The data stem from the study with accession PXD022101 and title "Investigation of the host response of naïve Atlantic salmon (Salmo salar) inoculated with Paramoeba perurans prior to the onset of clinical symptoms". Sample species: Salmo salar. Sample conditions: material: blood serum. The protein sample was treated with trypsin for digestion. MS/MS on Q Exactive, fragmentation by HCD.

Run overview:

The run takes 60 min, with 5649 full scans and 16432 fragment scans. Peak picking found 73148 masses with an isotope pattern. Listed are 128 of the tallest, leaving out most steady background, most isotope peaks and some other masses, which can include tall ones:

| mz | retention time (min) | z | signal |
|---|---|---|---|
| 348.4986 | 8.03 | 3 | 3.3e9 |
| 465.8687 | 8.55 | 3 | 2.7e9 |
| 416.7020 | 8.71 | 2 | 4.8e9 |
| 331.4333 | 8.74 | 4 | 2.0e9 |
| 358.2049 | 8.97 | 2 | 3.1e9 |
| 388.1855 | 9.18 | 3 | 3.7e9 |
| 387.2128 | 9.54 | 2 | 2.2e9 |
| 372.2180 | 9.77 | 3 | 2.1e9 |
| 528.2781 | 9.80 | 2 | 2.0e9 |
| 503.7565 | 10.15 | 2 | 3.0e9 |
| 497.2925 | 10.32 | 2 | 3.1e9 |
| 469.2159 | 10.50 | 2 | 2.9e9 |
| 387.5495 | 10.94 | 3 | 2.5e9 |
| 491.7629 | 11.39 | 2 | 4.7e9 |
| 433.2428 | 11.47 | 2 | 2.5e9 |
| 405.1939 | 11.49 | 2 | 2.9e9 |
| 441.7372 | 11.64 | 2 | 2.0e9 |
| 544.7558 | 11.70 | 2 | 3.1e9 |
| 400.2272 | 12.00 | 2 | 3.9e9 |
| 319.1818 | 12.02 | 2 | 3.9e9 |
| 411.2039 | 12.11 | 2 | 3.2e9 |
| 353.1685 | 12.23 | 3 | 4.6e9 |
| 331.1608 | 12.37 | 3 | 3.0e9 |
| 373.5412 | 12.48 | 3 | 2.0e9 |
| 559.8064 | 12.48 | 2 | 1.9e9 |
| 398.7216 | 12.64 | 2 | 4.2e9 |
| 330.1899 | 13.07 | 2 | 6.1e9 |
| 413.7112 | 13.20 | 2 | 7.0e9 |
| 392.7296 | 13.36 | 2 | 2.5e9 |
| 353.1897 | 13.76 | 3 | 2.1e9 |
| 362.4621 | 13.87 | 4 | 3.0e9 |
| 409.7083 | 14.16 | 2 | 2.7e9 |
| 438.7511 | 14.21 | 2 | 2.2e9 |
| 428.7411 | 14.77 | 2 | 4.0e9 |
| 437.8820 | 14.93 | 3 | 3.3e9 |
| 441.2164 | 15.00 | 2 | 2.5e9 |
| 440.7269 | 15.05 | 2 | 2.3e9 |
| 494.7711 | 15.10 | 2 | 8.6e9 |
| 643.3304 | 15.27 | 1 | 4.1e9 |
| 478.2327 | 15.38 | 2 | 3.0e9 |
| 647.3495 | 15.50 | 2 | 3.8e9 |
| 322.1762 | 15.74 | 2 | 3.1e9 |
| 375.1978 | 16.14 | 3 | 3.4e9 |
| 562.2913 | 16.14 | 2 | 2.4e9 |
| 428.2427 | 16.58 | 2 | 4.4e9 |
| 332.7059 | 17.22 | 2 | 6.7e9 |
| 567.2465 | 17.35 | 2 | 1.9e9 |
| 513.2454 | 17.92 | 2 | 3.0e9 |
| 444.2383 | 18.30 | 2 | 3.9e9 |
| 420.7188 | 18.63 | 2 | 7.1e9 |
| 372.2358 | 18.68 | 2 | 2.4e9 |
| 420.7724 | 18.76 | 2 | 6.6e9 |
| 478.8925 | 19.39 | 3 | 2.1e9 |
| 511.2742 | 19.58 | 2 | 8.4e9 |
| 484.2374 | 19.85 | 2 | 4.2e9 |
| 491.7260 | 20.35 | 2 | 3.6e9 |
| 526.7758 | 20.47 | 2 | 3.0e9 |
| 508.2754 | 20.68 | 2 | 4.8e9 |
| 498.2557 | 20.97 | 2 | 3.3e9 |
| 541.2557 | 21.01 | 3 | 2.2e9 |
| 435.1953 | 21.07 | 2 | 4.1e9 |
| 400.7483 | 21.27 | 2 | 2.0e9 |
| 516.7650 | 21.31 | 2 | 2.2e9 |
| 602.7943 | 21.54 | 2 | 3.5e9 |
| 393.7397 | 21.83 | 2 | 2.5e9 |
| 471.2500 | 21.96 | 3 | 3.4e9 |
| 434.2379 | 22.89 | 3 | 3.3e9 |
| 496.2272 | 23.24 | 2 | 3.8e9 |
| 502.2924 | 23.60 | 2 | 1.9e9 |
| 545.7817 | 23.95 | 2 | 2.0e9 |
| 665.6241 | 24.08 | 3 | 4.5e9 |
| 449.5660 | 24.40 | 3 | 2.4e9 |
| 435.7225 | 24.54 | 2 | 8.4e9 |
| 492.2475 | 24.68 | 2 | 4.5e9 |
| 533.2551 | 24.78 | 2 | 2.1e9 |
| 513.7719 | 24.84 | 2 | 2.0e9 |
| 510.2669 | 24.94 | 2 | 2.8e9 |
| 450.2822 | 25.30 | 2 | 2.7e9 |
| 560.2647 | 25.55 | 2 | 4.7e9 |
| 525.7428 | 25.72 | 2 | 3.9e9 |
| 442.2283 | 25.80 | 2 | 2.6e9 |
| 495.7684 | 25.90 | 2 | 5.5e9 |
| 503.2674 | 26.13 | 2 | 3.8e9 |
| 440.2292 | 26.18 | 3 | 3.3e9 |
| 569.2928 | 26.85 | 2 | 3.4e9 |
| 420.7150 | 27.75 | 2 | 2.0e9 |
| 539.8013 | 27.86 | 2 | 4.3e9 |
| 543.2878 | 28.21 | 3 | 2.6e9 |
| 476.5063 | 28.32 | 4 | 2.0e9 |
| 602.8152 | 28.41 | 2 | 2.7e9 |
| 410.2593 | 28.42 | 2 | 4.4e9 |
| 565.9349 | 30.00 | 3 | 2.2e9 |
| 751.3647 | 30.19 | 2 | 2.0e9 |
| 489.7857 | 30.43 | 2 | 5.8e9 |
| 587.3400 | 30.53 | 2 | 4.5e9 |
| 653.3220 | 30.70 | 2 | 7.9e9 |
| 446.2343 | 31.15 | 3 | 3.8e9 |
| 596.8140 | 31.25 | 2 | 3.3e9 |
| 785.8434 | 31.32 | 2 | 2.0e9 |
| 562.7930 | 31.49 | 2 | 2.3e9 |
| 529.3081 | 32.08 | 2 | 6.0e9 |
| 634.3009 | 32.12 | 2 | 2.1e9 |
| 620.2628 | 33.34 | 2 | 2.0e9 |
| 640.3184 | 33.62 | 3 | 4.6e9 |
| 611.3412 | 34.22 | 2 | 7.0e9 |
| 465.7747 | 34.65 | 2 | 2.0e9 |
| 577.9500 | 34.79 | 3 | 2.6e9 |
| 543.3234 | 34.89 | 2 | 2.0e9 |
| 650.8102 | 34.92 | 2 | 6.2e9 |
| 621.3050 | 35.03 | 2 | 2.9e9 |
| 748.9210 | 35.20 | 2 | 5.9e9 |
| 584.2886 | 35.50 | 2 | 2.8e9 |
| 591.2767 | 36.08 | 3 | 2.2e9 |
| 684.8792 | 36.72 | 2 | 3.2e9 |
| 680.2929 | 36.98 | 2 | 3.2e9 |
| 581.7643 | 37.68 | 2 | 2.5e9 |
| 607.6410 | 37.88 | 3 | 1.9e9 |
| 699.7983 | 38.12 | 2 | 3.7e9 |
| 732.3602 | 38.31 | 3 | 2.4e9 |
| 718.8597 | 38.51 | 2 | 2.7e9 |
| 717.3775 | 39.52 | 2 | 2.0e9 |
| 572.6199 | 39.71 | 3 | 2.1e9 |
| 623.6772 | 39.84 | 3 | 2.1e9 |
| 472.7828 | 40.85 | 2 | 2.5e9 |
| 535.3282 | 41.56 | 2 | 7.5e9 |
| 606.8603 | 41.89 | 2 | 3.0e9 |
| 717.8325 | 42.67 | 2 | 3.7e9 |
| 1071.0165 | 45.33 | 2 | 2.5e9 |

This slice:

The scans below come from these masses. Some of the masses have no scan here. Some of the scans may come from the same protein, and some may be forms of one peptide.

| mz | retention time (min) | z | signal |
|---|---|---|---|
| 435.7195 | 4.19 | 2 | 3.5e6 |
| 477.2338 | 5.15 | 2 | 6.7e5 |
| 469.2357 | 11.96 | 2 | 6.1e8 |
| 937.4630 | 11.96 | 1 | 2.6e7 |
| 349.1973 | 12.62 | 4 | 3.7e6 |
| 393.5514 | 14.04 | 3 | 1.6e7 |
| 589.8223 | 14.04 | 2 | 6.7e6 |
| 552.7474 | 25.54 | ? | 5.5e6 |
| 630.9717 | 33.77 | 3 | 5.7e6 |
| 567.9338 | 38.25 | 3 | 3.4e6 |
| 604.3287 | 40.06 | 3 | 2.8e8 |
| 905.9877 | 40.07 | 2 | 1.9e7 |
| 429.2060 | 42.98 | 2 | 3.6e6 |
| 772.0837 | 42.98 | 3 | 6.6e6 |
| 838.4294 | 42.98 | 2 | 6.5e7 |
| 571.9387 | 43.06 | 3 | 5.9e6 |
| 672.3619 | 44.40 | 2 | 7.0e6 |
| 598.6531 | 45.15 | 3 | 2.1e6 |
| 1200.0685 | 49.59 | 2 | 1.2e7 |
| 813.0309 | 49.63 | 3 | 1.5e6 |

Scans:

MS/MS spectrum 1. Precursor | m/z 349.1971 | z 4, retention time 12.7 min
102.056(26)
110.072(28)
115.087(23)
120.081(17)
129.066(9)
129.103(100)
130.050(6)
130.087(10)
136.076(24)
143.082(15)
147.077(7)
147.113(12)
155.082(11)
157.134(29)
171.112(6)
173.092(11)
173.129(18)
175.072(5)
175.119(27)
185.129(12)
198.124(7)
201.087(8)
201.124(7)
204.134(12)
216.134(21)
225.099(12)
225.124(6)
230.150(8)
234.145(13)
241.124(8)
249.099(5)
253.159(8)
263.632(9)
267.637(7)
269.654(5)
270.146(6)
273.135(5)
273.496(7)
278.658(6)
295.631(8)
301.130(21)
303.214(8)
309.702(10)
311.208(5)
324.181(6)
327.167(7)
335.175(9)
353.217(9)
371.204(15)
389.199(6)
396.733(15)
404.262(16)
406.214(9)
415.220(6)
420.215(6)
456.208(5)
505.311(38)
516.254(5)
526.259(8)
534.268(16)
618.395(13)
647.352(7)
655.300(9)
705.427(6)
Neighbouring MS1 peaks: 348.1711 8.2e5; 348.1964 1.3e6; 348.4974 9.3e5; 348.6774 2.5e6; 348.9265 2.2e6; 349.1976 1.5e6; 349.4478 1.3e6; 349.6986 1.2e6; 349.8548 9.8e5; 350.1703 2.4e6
Call: SKLDGTSSLTTKR (confidence 0.99)
Fragment assignments: y4 (505.31) | y1 (175.12) | b2 (216.13) | y3 (404.26) | y7^2 (396.73) | y5 (618.40) | y5^2 (309.70) | y6^2 (353.22) | y4^2 (253.16) | y2 (303.21) | b2-18 (198.12) | y6 (705.43) | b3-18 (311.21)

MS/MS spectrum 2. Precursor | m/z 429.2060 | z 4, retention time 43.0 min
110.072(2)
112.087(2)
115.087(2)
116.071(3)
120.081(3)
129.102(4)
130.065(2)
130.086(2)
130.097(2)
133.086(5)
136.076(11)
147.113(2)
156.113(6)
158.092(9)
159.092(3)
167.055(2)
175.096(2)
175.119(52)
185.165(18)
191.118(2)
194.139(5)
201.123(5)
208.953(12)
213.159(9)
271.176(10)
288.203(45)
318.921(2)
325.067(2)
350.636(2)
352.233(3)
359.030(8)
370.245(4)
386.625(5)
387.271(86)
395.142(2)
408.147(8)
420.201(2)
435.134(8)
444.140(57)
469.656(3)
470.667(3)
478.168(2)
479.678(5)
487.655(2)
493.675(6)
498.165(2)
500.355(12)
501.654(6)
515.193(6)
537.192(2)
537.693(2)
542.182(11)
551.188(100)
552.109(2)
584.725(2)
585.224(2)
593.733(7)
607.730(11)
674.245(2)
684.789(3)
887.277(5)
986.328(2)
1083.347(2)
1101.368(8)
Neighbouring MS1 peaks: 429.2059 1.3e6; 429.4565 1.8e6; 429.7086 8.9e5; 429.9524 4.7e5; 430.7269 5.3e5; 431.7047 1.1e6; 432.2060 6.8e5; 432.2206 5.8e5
Call: YASAPEDDVDILVIR with a calcium ion in place of two protons (+37.947 Da) (unlocalised) (confidence 0.90)
Fragment assignments: y3 (387.27) | y1 (175.12) | y2 (288.20) | internal LV-28 (185.17) | y4 (500.36) | imm(Y) (136.08) | y2-17 (271.18) | internal LV (213.16) | y1-17 (158.09) | b10 (1101.37) | b8 (887.28) | y3^2 (194.14) | y3-17 (370.25) | imm(R-17) (112.09)

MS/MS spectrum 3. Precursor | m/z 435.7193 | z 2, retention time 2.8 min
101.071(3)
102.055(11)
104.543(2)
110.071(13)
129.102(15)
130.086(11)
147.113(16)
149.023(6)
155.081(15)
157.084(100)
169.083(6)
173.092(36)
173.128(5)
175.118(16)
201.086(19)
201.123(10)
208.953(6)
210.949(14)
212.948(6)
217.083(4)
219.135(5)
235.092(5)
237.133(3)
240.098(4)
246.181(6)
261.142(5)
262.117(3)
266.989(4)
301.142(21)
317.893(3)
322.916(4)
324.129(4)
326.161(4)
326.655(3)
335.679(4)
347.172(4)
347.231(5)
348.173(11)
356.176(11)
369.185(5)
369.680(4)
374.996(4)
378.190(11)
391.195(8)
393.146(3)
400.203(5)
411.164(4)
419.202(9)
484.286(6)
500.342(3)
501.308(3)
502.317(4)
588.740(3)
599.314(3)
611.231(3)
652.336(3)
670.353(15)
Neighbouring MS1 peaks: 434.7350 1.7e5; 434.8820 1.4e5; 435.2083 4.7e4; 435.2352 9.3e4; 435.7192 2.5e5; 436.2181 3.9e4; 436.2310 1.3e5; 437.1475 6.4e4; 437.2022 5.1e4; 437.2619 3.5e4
Call: AEADHSLK (confidence 0.99)
Fragment assignments: a2 (173.09) | b2 (201.09) | y1 (147.11) | y6 (670.35) | y1-18 (129.10) | imm(H) (110.07) | imm(E) (102.06) | y1-17 (130.09) | y7-18^2 (391.20) | y4 (484.29) | y3 (347.23) | y7^2 (400.20) | internal ADHS (411.16) | internal ADH (324.13) | y6^2 (335.68) | y6-18 (652.34) | y5 (599.31)

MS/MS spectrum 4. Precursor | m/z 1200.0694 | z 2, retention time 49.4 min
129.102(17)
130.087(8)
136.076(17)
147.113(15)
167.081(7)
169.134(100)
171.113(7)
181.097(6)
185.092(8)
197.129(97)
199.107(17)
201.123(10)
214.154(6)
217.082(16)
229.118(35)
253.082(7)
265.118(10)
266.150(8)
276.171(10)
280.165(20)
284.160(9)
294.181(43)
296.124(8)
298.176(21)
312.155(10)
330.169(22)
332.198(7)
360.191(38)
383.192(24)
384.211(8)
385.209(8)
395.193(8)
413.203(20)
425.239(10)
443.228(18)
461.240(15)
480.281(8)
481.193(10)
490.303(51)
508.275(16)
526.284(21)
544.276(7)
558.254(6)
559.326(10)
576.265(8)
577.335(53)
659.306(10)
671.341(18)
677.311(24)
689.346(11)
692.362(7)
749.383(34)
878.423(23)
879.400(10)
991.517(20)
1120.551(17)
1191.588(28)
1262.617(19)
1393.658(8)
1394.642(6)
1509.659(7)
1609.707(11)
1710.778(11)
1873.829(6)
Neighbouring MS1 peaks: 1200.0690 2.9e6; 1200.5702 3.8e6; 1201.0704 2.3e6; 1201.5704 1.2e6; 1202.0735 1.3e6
Call: IDTPVYTTDMAAELEGDSPVFK (confidence 0.99)
Fragment assignments: internal PV-28 (169.13) | internal PV (197.13) | y5 (577.34) | y4 (490.30) | y2 (294.18) | internal PVY (360.19) | b2 (229.12) | y7 (749.38) | y11 (1191.59) | internal PVYTTD (677.31) | y8 (878.42) | b3 (330.17) | internal TPV (298.18) | b5 (526.28) | internal DTPV (413.20) | y9 (991.52) | internal TPV-18 (280.17) | y12 (1262.62) | b6-18 (671.34) | y10 (1120.55) | y1-18 (129.10) | internal TP (199.11) | imm(Y) (136.08) | internal DT (217.08) | b5-18 (508.28) | internal TPVY (461.24) | y1 (147.11) | b6 (689.35) | y16 (1710.78) | a2 (201.12) | y2-18 (276.17) | b3-18 (312.16) | internal YT (265.12) | internal YTTD (481.19) | y5-18 (559.33) | internal SPV (284.16) | y13 (1393.66) | internal AAEL (385.21) | y1-17 (130.09) | internal SP (185.09) | internal SPV-18 (266.15) | internal TP-28 (171.11) | y6 (692.36) | internal SP-18 (167.08) | internal TP-18 (181.10) | y17 (1873.83)

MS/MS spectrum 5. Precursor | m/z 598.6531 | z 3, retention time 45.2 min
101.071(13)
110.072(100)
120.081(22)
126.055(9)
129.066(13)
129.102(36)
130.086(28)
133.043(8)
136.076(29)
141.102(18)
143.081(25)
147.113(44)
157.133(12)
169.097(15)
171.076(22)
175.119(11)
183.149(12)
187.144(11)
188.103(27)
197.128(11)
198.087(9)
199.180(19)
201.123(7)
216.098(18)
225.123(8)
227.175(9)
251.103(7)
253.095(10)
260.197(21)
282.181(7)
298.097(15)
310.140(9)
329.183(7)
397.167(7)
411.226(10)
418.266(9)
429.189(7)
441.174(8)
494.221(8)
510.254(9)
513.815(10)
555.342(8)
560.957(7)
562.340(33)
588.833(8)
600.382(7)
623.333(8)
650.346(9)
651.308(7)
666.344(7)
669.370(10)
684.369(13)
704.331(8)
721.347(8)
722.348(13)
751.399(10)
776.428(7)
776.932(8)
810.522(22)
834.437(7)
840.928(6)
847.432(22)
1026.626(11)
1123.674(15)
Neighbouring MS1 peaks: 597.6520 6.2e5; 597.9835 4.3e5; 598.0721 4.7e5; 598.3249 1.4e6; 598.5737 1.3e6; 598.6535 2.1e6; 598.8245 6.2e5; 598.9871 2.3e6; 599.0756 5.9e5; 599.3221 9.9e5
Call: IPAIN[Ammonia-loss]DLNLYEHTGLK (confidence 0.35); or IPAINDLN[Ammonia-loss]LYEHTGLK (confidence 0.35); or other (confidence 0.30)
Localization is not certain.
Fragment assignments under the best match: imm(H) (110.07) | y1 (147.11) | y1-18 (129.10) | imm(Y) (136.08) | y1-17 (130.09) | y7 (847.43) | y2 (260.20) | y6 (684.37) | a2 (183.15) | y4 (418.27) | internal PAIN[Ammonia-loss]D (494.22) | y4-17^2 (201.12) | y15^3 (560.96) | b3 (282.18) | b8 (834.44) | y15^2 (840.93)

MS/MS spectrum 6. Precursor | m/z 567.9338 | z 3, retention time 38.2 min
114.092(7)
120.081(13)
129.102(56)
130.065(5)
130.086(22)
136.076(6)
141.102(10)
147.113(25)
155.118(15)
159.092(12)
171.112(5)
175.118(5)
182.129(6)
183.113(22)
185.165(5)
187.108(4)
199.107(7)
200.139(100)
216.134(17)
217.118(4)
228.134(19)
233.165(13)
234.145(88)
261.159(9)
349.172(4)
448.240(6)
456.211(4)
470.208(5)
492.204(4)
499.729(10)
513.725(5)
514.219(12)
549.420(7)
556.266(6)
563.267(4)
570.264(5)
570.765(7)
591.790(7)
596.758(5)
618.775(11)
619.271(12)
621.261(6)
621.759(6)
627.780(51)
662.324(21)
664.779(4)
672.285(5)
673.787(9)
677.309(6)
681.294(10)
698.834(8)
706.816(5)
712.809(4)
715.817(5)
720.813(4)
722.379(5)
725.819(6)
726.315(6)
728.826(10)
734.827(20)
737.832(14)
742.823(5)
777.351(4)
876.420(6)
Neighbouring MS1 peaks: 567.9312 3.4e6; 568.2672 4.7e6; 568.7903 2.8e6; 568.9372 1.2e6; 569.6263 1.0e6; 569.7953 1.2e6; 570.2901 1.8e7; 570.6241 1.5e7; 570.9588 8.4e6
Call: NILTTTEQSLDVDSK with a calcium ion in place of two protons (+37.947 Da); the site is not settled (confidence 0.90)
Fragment assignments: a2 (200.14) | y2 (234.15) | y1-18 (129.10) | y1 (147.11) | y1-17 (130.09) | b2 (228.13) | y2-18 (216.13) | y13^2 (737.83) | y13-18^2 (728.83) | y12^2 (681.29) | y11-18^2 (621.76) | y4 (448.24) | y12-18^2 (672.29) | y5 (563.27) | y3 (349.17) | y2-17 (217.12)

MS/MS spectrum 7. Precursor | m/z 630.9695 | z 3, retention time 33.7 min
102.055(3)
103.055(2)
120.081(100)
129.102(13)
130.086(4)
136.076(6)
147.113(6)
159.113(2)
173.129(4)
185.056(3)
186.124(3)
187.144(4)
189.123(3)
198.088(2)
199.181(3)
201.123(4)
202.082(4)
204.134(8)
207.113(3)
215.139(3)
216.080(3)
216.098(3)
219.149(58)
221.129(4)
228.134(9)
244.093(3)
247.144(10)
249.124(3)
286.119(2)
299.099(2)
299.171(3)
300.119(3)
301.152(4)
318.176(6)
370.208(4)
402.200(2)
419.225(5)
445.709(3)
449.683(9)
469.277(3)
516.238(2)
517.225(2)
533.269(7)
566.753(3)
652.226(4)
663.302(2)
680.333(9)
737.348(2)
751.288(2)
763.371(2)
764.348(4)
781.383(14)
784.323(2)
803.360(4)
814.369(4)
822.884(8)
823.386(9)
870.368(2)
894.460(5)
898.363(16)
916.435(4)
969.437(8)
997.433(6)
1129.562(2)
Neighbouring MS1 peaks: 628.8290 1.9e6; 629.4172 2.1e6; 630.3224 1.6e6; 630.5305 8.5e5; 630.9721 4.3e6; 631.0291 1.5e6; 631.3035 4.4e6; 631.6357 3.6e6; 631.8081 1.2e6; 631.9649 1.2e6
Call: FVSNNEANVLTFNTNGK with a sodium ion in place of a proton (+21.982 Da); the site is not settled (confidence 0.90)
Fragment assignments: imm(F) (120.08) | a2 (219.15) | b8 (898.36) | y7 (781.38) | y1-18 (129.10) | b2 (247.14) | y6 (680.33) | y15^2 iso1 (823.39) | y15^2 (822.88) | y2 (204.13) | a9 (969.44) | y5 (533.27) | y3 (318.18) | y1 (147.11) | b9 (997.43) | y4 (419.23) | y8 (894.46) | internal SN (202.08) | internal LT-28 (187.14) | y1-17 (130.09) | y15-17^2 (814.37) | y7-17 (764.35) | internal TF-28 (221.13) | y3-17 (301.15) | internal LT (215.14) | y2-18 (186.12) | internal NT (216.10) | internal TF (249.12) | y5-17 (516.24) | y7-18 (763.37) | a8 (870.37) | b7 (784.32) | y4-17 (402.20) | internal NT-18 (198.09) | y6-17 (663.30)

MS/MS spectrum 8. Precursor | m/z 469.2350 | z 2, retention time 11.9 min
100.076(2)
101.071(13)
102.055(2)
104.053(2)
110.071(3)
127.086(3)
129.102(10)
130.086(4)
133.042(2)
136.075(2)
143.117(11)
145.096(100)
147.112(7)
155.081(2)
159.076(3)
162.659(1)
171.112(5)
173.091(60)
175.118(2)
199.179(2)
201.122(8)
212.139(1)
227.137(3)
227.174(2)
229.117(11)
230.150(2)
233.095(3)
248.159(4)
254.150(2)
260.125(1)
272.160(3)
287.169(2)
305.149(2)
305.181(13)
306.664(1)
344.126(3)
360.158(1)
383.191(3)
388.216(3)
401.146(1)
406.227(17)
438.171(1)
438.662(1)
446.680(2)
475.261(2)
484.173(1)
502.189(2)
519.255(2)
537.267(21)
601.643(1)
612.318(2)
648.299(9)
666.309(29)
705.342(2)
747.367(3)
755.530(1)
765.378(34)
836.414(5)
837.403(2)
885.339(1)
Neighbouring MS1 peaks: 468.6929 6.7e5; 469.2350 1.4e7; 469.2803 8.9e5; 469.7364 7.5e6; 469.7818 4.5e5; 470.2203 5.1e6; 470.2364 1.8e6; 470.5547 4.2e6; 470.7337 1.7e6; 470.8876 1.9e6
Call: TAVEMTGTK (confidence 0.99)
Fragment assignments: a2 (145.10) | b2 (173.09) | y7 (765.38) | y6 (666.31) | y5 (537.27) | y4 (406.23) | y3 (305.18) | internal AV-28 (143.12) | internal VE (229.12) | y1-18 (129.10) | y6-18 (648.30) | internal VE-28 (201.12) | y1 (147.11) | y8 (836.41) | internal AV (171.11) | y2 (248.16) | y1-17 (130.09) | internal MT (233.10) | b3 (272.16) | y7-18 (747.37) | y7^2 (383.19) | internal TG (159.08) | y4-18 (388.22) | y5-18 (519.26) | y2-18 (230.15) | b3-18 (254.15) | b2-18 (155.08) | imm(M) (104.05) | y3-18 (287.17) | imm(E) (102.06) | internal VEM (360.16) | internal TGT (260.13)

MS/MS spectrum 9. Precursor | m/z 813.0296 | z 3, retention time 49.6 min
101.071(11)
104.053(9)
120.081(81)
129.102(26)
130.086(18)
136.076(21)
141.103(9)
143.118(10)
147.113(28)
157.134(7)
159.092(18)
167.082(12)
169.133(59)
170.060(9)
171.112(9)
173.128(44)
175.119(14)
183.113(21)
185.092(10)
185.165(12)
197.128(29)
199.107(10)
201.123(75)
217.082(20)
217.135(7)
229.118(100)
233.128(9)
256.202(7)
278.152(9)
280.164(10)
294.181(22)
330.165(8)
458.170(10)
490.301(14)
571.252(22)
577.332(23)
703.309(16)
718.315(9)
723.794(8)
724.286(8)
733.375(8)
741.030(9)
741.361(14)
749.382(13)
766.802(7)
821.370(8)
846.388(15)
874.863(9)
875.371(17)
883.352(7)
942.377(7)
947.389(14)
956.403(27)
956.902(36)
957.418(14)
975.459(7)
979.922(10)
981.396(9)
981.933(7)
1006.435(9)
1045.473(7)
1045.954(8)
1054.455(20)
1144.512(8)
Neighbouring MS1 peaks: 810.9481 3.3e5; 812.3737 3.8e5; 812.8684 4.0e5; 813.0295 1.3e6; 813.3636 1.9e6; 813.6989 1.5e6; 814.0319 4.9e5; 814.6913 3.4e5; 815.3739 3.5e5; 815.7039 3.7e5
Call: IDTPVYTTDMAAELEGDSPVFK with a calcium ion in place of two protons (+37.947 Da); the site is not settled (confidence 0.40); or other (confidence 0.60)
Fragment assignments: b2 (229.12) | imm(F) (120.08) | a2 (201.12) | y17^2 iso1 (956.90) | y3^2 (197.13) | y1 (147.11) | y17^2 (956.40) | y1-18 (129.10) | y5 (577.33) | y2 (294.18) | imm(Y) (136.08) | internal DT (217.08) | y19^2 (1054.46) | y1-17 (130.09) | y16^2 iso1 (875.37) | y19^3 (703.31) | y4 (490.30) | y17-18^2 (947.39) | y7 (749.38) | internal SP-18 (167.08) | internal SP (185.09) | internal TP (199.11) | y5-18^2 (280.16) | y16^2 (874.86) | internal TP-28 (171.11) | imm(M) (104.05) | y19-17^2 (1045.95) | b3 (330.17)

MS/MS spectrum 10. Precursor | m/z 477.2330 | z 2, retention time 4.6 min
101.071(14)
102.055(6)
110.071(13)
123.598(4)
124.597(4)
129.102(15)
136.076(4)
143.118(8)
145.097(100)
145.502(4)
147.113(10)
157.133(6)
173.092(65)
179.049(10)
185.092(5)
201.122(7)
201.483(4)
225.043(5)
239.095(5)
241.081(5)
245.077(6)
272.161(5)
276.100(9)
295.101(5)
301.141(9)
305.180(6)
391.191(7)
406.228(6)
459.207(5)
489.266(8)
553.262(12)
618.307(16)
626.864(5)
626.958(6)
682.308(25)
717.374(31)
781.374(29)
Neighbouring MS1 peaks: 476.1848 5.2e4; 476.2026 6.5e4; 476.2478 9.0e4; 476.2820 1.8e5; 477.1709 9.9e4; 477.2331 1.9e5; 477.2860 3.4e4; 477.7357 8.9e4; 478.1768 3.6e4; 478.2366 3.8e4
Against scan 8, this peptide measures about 16.00 Da heavier. Recurring here: scan 8's b2, b3, y1, y3 and y4. Shifted by that mass, divided by the ion's charge: scan 8's y5 to 553.26, y6 to 682.31, y7 to 781.37, y7^2 to 391.19.
Call: TAVEM[Oxidation]TGTK (confidence 0.99)
Fragment assignments: a2 (145.10) | b2 (173.09) | y7-64 (717.37) | y7 (781.37) | y6 (682.31) | y6-64 (618.31) | y1-18 (129.10) | y5 (553.26) | y1 (147.11) | y5-64 (489.27) | y7^2 (391.19) | imm(E) (102.06) | y3 (305.18) | y4 (406.23) | b3 (272.16)

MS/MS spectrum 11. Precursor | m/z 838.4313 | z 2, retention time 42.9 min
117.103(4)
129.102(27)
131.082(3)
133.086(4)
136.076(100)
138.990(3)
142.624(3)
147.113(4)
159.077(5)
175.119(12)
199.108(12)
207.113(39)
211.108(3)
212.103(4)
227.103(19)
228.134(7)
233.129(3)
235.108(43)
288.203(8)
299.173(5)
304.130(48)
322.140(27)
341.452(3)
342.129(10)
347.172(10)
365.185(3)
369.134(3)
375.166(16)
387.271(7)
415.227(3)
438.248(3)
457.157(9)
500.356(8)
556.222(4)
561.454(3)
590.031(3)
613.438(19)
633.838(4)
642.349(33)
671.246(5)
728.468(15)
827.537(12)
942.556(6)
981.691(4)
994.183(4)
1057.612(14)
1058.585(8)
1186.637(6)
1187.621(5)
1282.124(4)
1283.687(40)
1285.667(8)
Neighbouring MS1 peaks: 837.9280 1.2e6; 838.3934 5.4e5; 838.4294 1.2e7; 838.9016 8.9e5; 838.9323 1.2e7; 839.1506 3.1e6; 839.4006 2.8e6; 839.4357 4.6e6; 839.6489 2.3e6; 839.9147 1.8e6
Against scan 2, this peptide measures about 37.95 Da lighter. The peaks in common include scan 2's y1, y2, y3 and y4.
Call: YASAPEDDVDILVIR (confidence 0.99)
Fragment assignments: imm(Y) (136.08) | b3-18 (304.13) | b2 (235.11) | y11 (1283.69) | a2 (207.11) | y11^2 (642.35) | b3 (322.14) | y5 (613.44) | internal PE (227.10) | b4-18 (375.17) | y6 (728.47) | internal PE-28 (199.11) | y7 (827.54) | y1 (175.12) | internal PED (342.13) | internal PEDD (457.16) | y2 (288.20) | y4 (500.36) | y3 (387.27) | y8 (942.56) | y10 (1186.64) | internal AS (159.08) | y11-17^2 (633.84) | internal PEDDV (556.22) | internal AS-28 (131.08)

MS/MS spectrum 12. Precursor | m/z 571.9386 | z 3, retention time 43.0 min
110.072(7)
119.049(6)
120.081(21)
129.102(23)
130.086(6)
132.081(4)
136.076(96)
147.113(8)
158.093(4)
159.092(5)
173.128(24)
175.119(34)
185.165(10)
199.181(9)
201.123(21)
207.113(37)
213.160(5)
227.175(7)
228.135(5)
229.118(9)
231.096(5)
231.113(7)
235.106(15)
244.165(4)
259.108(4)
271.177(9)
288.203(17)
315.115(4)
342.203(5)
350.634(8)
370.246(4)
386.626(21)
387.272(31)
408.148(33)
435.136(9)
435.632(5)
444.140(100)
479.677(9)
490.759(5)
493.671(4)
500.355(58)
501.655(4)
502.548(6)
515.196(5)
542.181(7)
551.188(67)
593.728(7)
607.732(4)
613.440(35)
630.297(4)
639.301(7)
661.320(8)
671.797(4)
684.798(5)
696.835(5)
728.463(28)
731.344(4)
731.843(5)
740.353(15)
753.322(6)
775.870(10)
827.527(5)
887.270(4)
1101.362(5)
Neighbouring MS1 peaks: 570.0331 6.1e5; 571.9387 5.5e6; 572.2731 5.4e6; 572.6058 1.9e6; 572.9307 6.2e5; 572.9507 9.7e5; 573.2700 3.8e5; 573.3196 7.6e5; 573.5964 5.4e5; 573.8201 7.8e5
Same neutral mass as scan 2, at another charge and at about the same time. Shared peaks include scan 2's b8, b10, y1, y2, y3 and y4.
Call: YASAPEDDVDILVIR with a calcium ion in place of two protons (+37.947 Da); the site is not settled (confidence 0.90)
Fragment assignments: imm(Y) (136.08) | y4 (500.36) | a2 (207.11) | y5 (613.44) | y1 (175.12) | y3 (387.27) | y6 (728.46) | internal DI-28 (201.12) | y2 (288.20) | y13^2 (740.35) | b2 (235.11) | internal LV-28 (185.17) | y14^2 (775.87) | internal DI (229.12) | y2-17 (271.18) | internal IL-28 (199.18) | y11^2 (661.32) | internal IL (227.18) | y7 (827.53) | y12^2 (696.84) | y13-17^2 (731.84) | b10 (1101.36) | internal DIL (342.20) | internal LV (213.16) | y13-18^2 (731.34) | b8 (887.27) | y1-17 (158.09) | y3-17 (370.25)

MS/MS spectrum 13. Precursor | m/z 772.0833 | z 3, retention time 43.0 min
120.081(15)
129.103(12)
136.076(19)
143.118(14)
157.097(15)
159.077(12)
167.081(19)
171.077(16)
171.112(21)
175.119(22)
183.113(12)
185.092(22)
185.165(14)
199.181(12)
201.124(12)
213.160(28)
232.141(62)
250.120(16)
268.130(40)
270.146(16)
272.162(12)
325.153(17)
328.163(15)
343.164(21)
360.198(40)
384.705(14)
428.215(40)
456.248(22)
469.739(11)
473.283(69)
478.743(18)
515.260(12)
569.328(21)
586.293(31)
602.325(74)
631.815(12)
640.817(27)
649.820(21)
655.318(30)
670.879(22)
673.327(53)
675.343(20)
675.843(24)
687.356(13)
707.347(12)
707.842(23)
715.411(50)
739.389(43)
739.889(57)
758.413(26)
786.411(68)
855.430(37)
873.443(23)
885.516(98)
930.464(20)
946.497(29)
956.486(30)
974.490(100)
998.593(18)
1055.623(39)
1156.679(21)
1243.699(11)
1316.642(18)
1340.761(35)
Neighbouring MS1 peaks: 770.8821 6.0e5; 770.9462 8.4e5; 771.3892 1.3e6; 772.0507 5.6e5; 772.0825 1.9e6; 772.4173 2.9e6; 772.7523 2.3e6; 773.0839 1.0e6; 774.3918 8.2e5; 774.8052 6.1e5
Call: RDGVSASISTPSTGLLGLELQGR (confidence 0.99)
Fragment assignments: b10 (974.49) | y8 (885.52) | y5 (602.33) | y4 (473.28) | b8 (786.41) | y2 (232.14) | b7 (673.33) | y6 (715.41) | y3 (360.20) | b9-18^2 (428.22) | y10 (1055.62) | b9-18 (855.43) | y13 (1340.76) | b6 (586.29) | b10-18 (956.49) | b7-18 (655.32) | a10 (946.50) | a8 (758.41) | b9 (873.44) | internal PSTGL (456.25) | y1 (175.12) | y13^2 (670.88) | internal PS (185.09) | b14-18^2 (649.82) | internal PSTGLL (569.33) | internal PSTG (343.16) | internal GL (171.11) | internal PS-18 (167.08) | y9 (998.59) | b14 (1316.64) | b10-18^2 (478.74) | b7-18^2 (328.16) | internal GV (157.10) | b8-18^2 (384.71) | internal GL-28 (143.12) | internal SI-18 (183.11) | internal SI (201.12) | internal GV-28 (129.10) | internal ASI (272.16) | b5 (515.26) | internal SA (159.08) | y12 (1243.70)

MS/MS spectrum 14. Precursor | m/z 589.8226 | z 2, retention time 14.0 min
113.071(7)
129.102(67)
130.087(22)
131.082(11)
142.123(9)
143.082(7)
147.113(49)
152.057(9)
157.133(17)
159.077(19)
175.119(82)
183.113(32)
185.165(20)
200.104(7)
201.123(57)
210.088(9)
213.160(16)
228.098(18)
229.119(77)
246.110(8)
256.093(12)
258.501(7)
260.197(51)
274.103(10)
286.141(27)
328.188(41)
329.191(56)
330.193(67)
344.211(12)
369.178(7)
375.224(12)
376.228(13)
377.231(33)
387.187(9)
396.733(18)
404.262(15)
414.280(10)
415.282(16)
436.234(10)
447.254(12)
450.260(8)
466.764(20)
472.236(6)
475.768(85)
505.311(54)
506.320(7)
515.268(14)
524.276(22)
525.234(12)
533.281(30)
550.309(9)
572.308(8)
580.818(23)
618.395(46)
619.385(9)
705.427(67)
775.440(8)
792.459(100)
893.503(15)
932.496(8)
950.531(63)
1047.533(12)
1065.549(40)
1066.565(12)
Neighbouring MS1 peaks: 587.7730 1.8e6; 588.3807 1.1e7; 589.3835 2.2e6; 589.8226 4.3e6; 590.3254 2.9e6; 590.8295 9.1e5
Compared with scan 1, the neutral mass is about 215.13 Da lighter. Recurring here: scan 1's y1, y3, y4, y5, y6 and y7^2.
Call: LDGTSSLTTKR (confidence 0.99)
Fragment assignments: y7 (792.46) | y9^2 (475.77) | y1 (175.12) | b2 (229.12) | y6 (705.43) | y9 (950.53) | a2 (201.12) | y4 (505.31) | y5 (618.40) | y10 (1065.55) | y10^2 (533.28) | b3 (286.14) | precursor-18^2 (580.82) | y10-18^2 (524.28) | y9-18^2 (466.76) | internal GT (159.08) | internal GTS-18 (228.10) | y7^2 (396.73) | y8 (893.50) | y3 (404.26) | y6-18^2 (344.21) | y8^2 (447.25) | internal DGT-18 (256.09) | internal GT-28 (131.08) | internal DGT (274.10) | b4 (387.19) | y7-17 (775.44) | internal GTS (246.11) | b4-18 (369.18)

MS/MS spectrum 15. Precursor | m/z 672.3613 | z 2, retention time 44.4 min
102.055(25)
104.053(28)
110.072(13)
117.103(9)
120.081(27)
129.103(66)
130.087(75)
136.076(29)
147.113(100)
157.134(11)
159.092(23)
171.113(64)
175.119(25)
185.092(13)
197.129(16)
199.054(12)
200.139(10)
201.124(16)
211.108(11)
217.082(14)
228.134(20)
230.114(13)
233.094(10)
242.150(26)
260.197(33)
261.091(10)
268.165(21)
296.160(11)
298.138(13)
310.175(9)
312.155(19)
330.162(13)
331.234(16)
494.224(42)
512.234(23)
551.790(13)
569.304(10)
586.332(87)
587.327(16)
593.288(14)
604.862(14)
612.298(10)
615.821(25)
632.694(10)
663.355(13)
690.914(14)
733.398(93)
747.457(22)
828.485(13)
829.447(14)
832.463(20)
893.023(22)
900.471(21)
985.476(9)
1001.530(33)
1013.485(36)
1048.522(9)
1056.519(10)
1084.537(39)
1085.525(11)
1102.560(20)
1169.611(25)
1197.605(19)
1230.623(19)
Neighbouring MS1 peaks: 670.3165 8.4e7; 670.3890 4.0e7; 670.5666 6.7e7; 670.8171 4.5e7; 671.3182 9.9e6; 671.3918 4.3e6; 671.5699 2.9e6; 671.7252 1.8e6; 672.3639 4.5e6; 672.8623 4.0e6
Call: LGATTASIFEALK with a sodium ion in place of a proton (+21.982 Da); the site is not settled (confidence 0.90)
Fragment assignments: y1 (147.11) | y1-17 (130.09) | y1-18 (129.10) | b2 (171.11) | b11 (1084.54) | b10 (1013.49) | y9 (1001.53) | y2 (260.20) | imm(F) (120.08) | b3 (242.15) | y12^2 (615.82) | a12 (1169.61) | y8 (900.47) | y10 (1102.56) | y12 (1230.62) | b12 (1197.61) | y3 (331.23) | y7 (829.45) | y10^2 (551.79) | internal GAT (230.11) | precursor-18^2 (663.36) | y5-17 (612.30)

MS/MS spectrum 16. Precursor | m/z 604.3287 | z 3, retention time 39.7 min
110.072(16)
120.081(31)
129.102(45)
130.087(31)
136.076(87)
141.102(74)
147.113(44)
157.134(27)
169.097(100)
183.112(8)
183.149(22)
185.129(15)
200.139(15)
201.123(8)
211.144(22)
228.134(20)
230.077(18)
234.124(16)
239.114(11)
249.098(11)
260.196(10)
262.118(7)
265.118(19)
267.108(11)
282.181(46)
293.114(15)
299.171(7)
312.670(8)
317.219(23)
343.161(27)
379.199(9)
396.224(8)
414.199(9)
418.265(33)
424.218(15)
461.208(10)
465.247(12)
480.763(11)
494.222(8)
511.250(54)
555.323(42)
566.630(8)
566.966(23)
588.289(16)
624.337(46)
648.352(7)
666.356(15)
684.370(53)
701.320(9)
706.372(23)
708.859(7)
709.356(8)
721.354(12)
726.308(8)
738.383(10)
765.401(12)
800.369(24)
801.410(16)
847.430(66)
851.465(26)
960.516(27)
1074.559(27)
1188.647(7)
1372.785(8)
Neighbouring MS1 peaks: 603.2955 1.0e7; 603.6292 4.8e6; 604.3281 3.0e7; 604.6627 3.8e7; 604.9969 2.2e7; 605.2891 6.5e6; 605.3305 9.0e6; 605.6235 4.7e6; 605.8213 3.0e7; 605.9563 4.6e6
Call: IPAINDLNLYEHTGLK (confidence 0.99)
Fragment assignments: internal PA (169.10) | imm(Y) (136.08) | internal PA-28 (141.10) | y7 (847.43) | internal PAIND (511.25) | y6 (684.37) | b6 (624.34) | b3 (282.18) | y1-18 (129.10) | y1 (147.11) | y5 (555.32) | y4 (418.27) | y1-17 (130.09) | internal IND (343.16) | y8 (960.52) | y9 (1074.56) | internal AI-28 (157.13) | b8 (851.47) | y3 (317.22) | a2 (183.15) | b2 (211.14) | internal IN (228.13) | internal YE-28 (265.12) | internal ND (230.08) | imm(H) (110.07) | y6-18 (666.36) | internal AI (185.13) | internal YE (293.11) | y7^2 (424.22) | internal IN-28 (200.14) | y13^2 (765.40) | internal HT (239.11) | y8^2 (480.76) | internal EH-18 (249.10) | internal EH (267.11) | y2 (260.20) | internal AIND (414.20) | y15^3 (566.63) | y12^2 iso1 (709.36) | internal PAIN (396.22) | y4-17^2 (201.12) | y12^2 (708.86) | internal AIN (299.17)

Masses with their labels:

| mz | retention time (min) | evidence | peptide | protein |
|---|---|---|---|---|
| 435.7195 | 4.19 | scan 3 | AEADHSLK | apobb.1 |
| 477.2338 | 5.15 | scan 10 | TAVEM[Oxidation]TGTK | apobb.1 |
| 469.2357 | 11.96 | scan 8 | TAVEMTGTK | apobb.1 |
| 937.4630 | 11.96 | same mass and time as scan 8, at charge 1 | TAVEMTGTK | apobb.1 |
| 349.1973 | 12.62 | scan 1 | SKLDGTSSLTTKR | apobb.1 |
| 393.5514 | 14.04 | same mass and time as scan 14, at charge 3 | LDGTSSLTTKR | apobb.1 |
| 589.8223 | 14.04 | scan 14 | LDGTSSLTTKR | apobb.1 |
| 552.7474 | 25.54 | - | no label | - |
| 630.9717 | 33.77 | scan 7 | FVSNNEANVLTFNTNGK + a sodium ion in place of a proton (+21.982 Da) (site open) | apobb.1 |
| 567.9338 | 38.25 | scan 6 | NILTTTEQSLDVDSK with a calcium ion in place of two protons (+37.947 Da); the site is not settled | apobb.1 |
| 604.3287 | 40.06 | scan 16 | IPAINDLNLYEHTGLK | apobb.1 |
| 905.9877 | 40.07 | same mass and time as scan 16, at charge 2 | IPAINDLNLYEHTGLK | apobb.1 |
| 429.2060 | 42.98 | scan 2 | YASAPEDDVDILVIR with a calcium ion in place of two protons (+37.947 Da) (unlocalised) | apobb.1 |
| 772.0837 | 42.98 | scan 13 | RDGVSASISTPSTGLLGLELQGR | apobb.1 |
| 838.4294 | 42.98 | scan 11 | YASAPEDDVDILVIR | apobb.1 |
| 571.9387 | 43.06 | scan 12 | YASAPEDDVDILVIR and a calcium ion in place of two protons (+37.947 Da), position not fixed by the fragments | apobb.1 |
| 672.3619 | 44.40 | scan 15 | LGATTASIFEALK with a sodium ion in place of a proton (+21.982 Da); the site is not settled | apobb.1 |
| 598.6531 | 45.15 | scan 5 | IPAIN[Ammonia-loss]DLNLYEHTGLK (only a guess) | apobb.1, if the peptide is right |
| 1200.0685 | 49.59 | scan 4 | IDTPVYTTDMAAELEGDSPVFK | apobb.1 |
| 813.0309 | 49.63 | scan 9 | IDTPVYTTDMAAELEGDSPVFK + a calcium ion in place of two protons (+37.947 Da) (site open) (only a guess) | apobb.1, if the peptide is right |

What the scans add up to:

- Scans 1, 2, 3, 4, 6, 7, 8, 10, 11, 12, 13, 14, 15 and 16: 11 peptides of Apolipoprotein B-100 isoform X1 (apobb.1, A0A1S3M8X5). These scans cover residues 2982-3012, 3055-3080, 3166-3173, 3261-3277, 3315-3323, 3332-3353, 3444-3466 and 3479-3493 of its 3630 residues. Scans 5 and 9 may belong here too.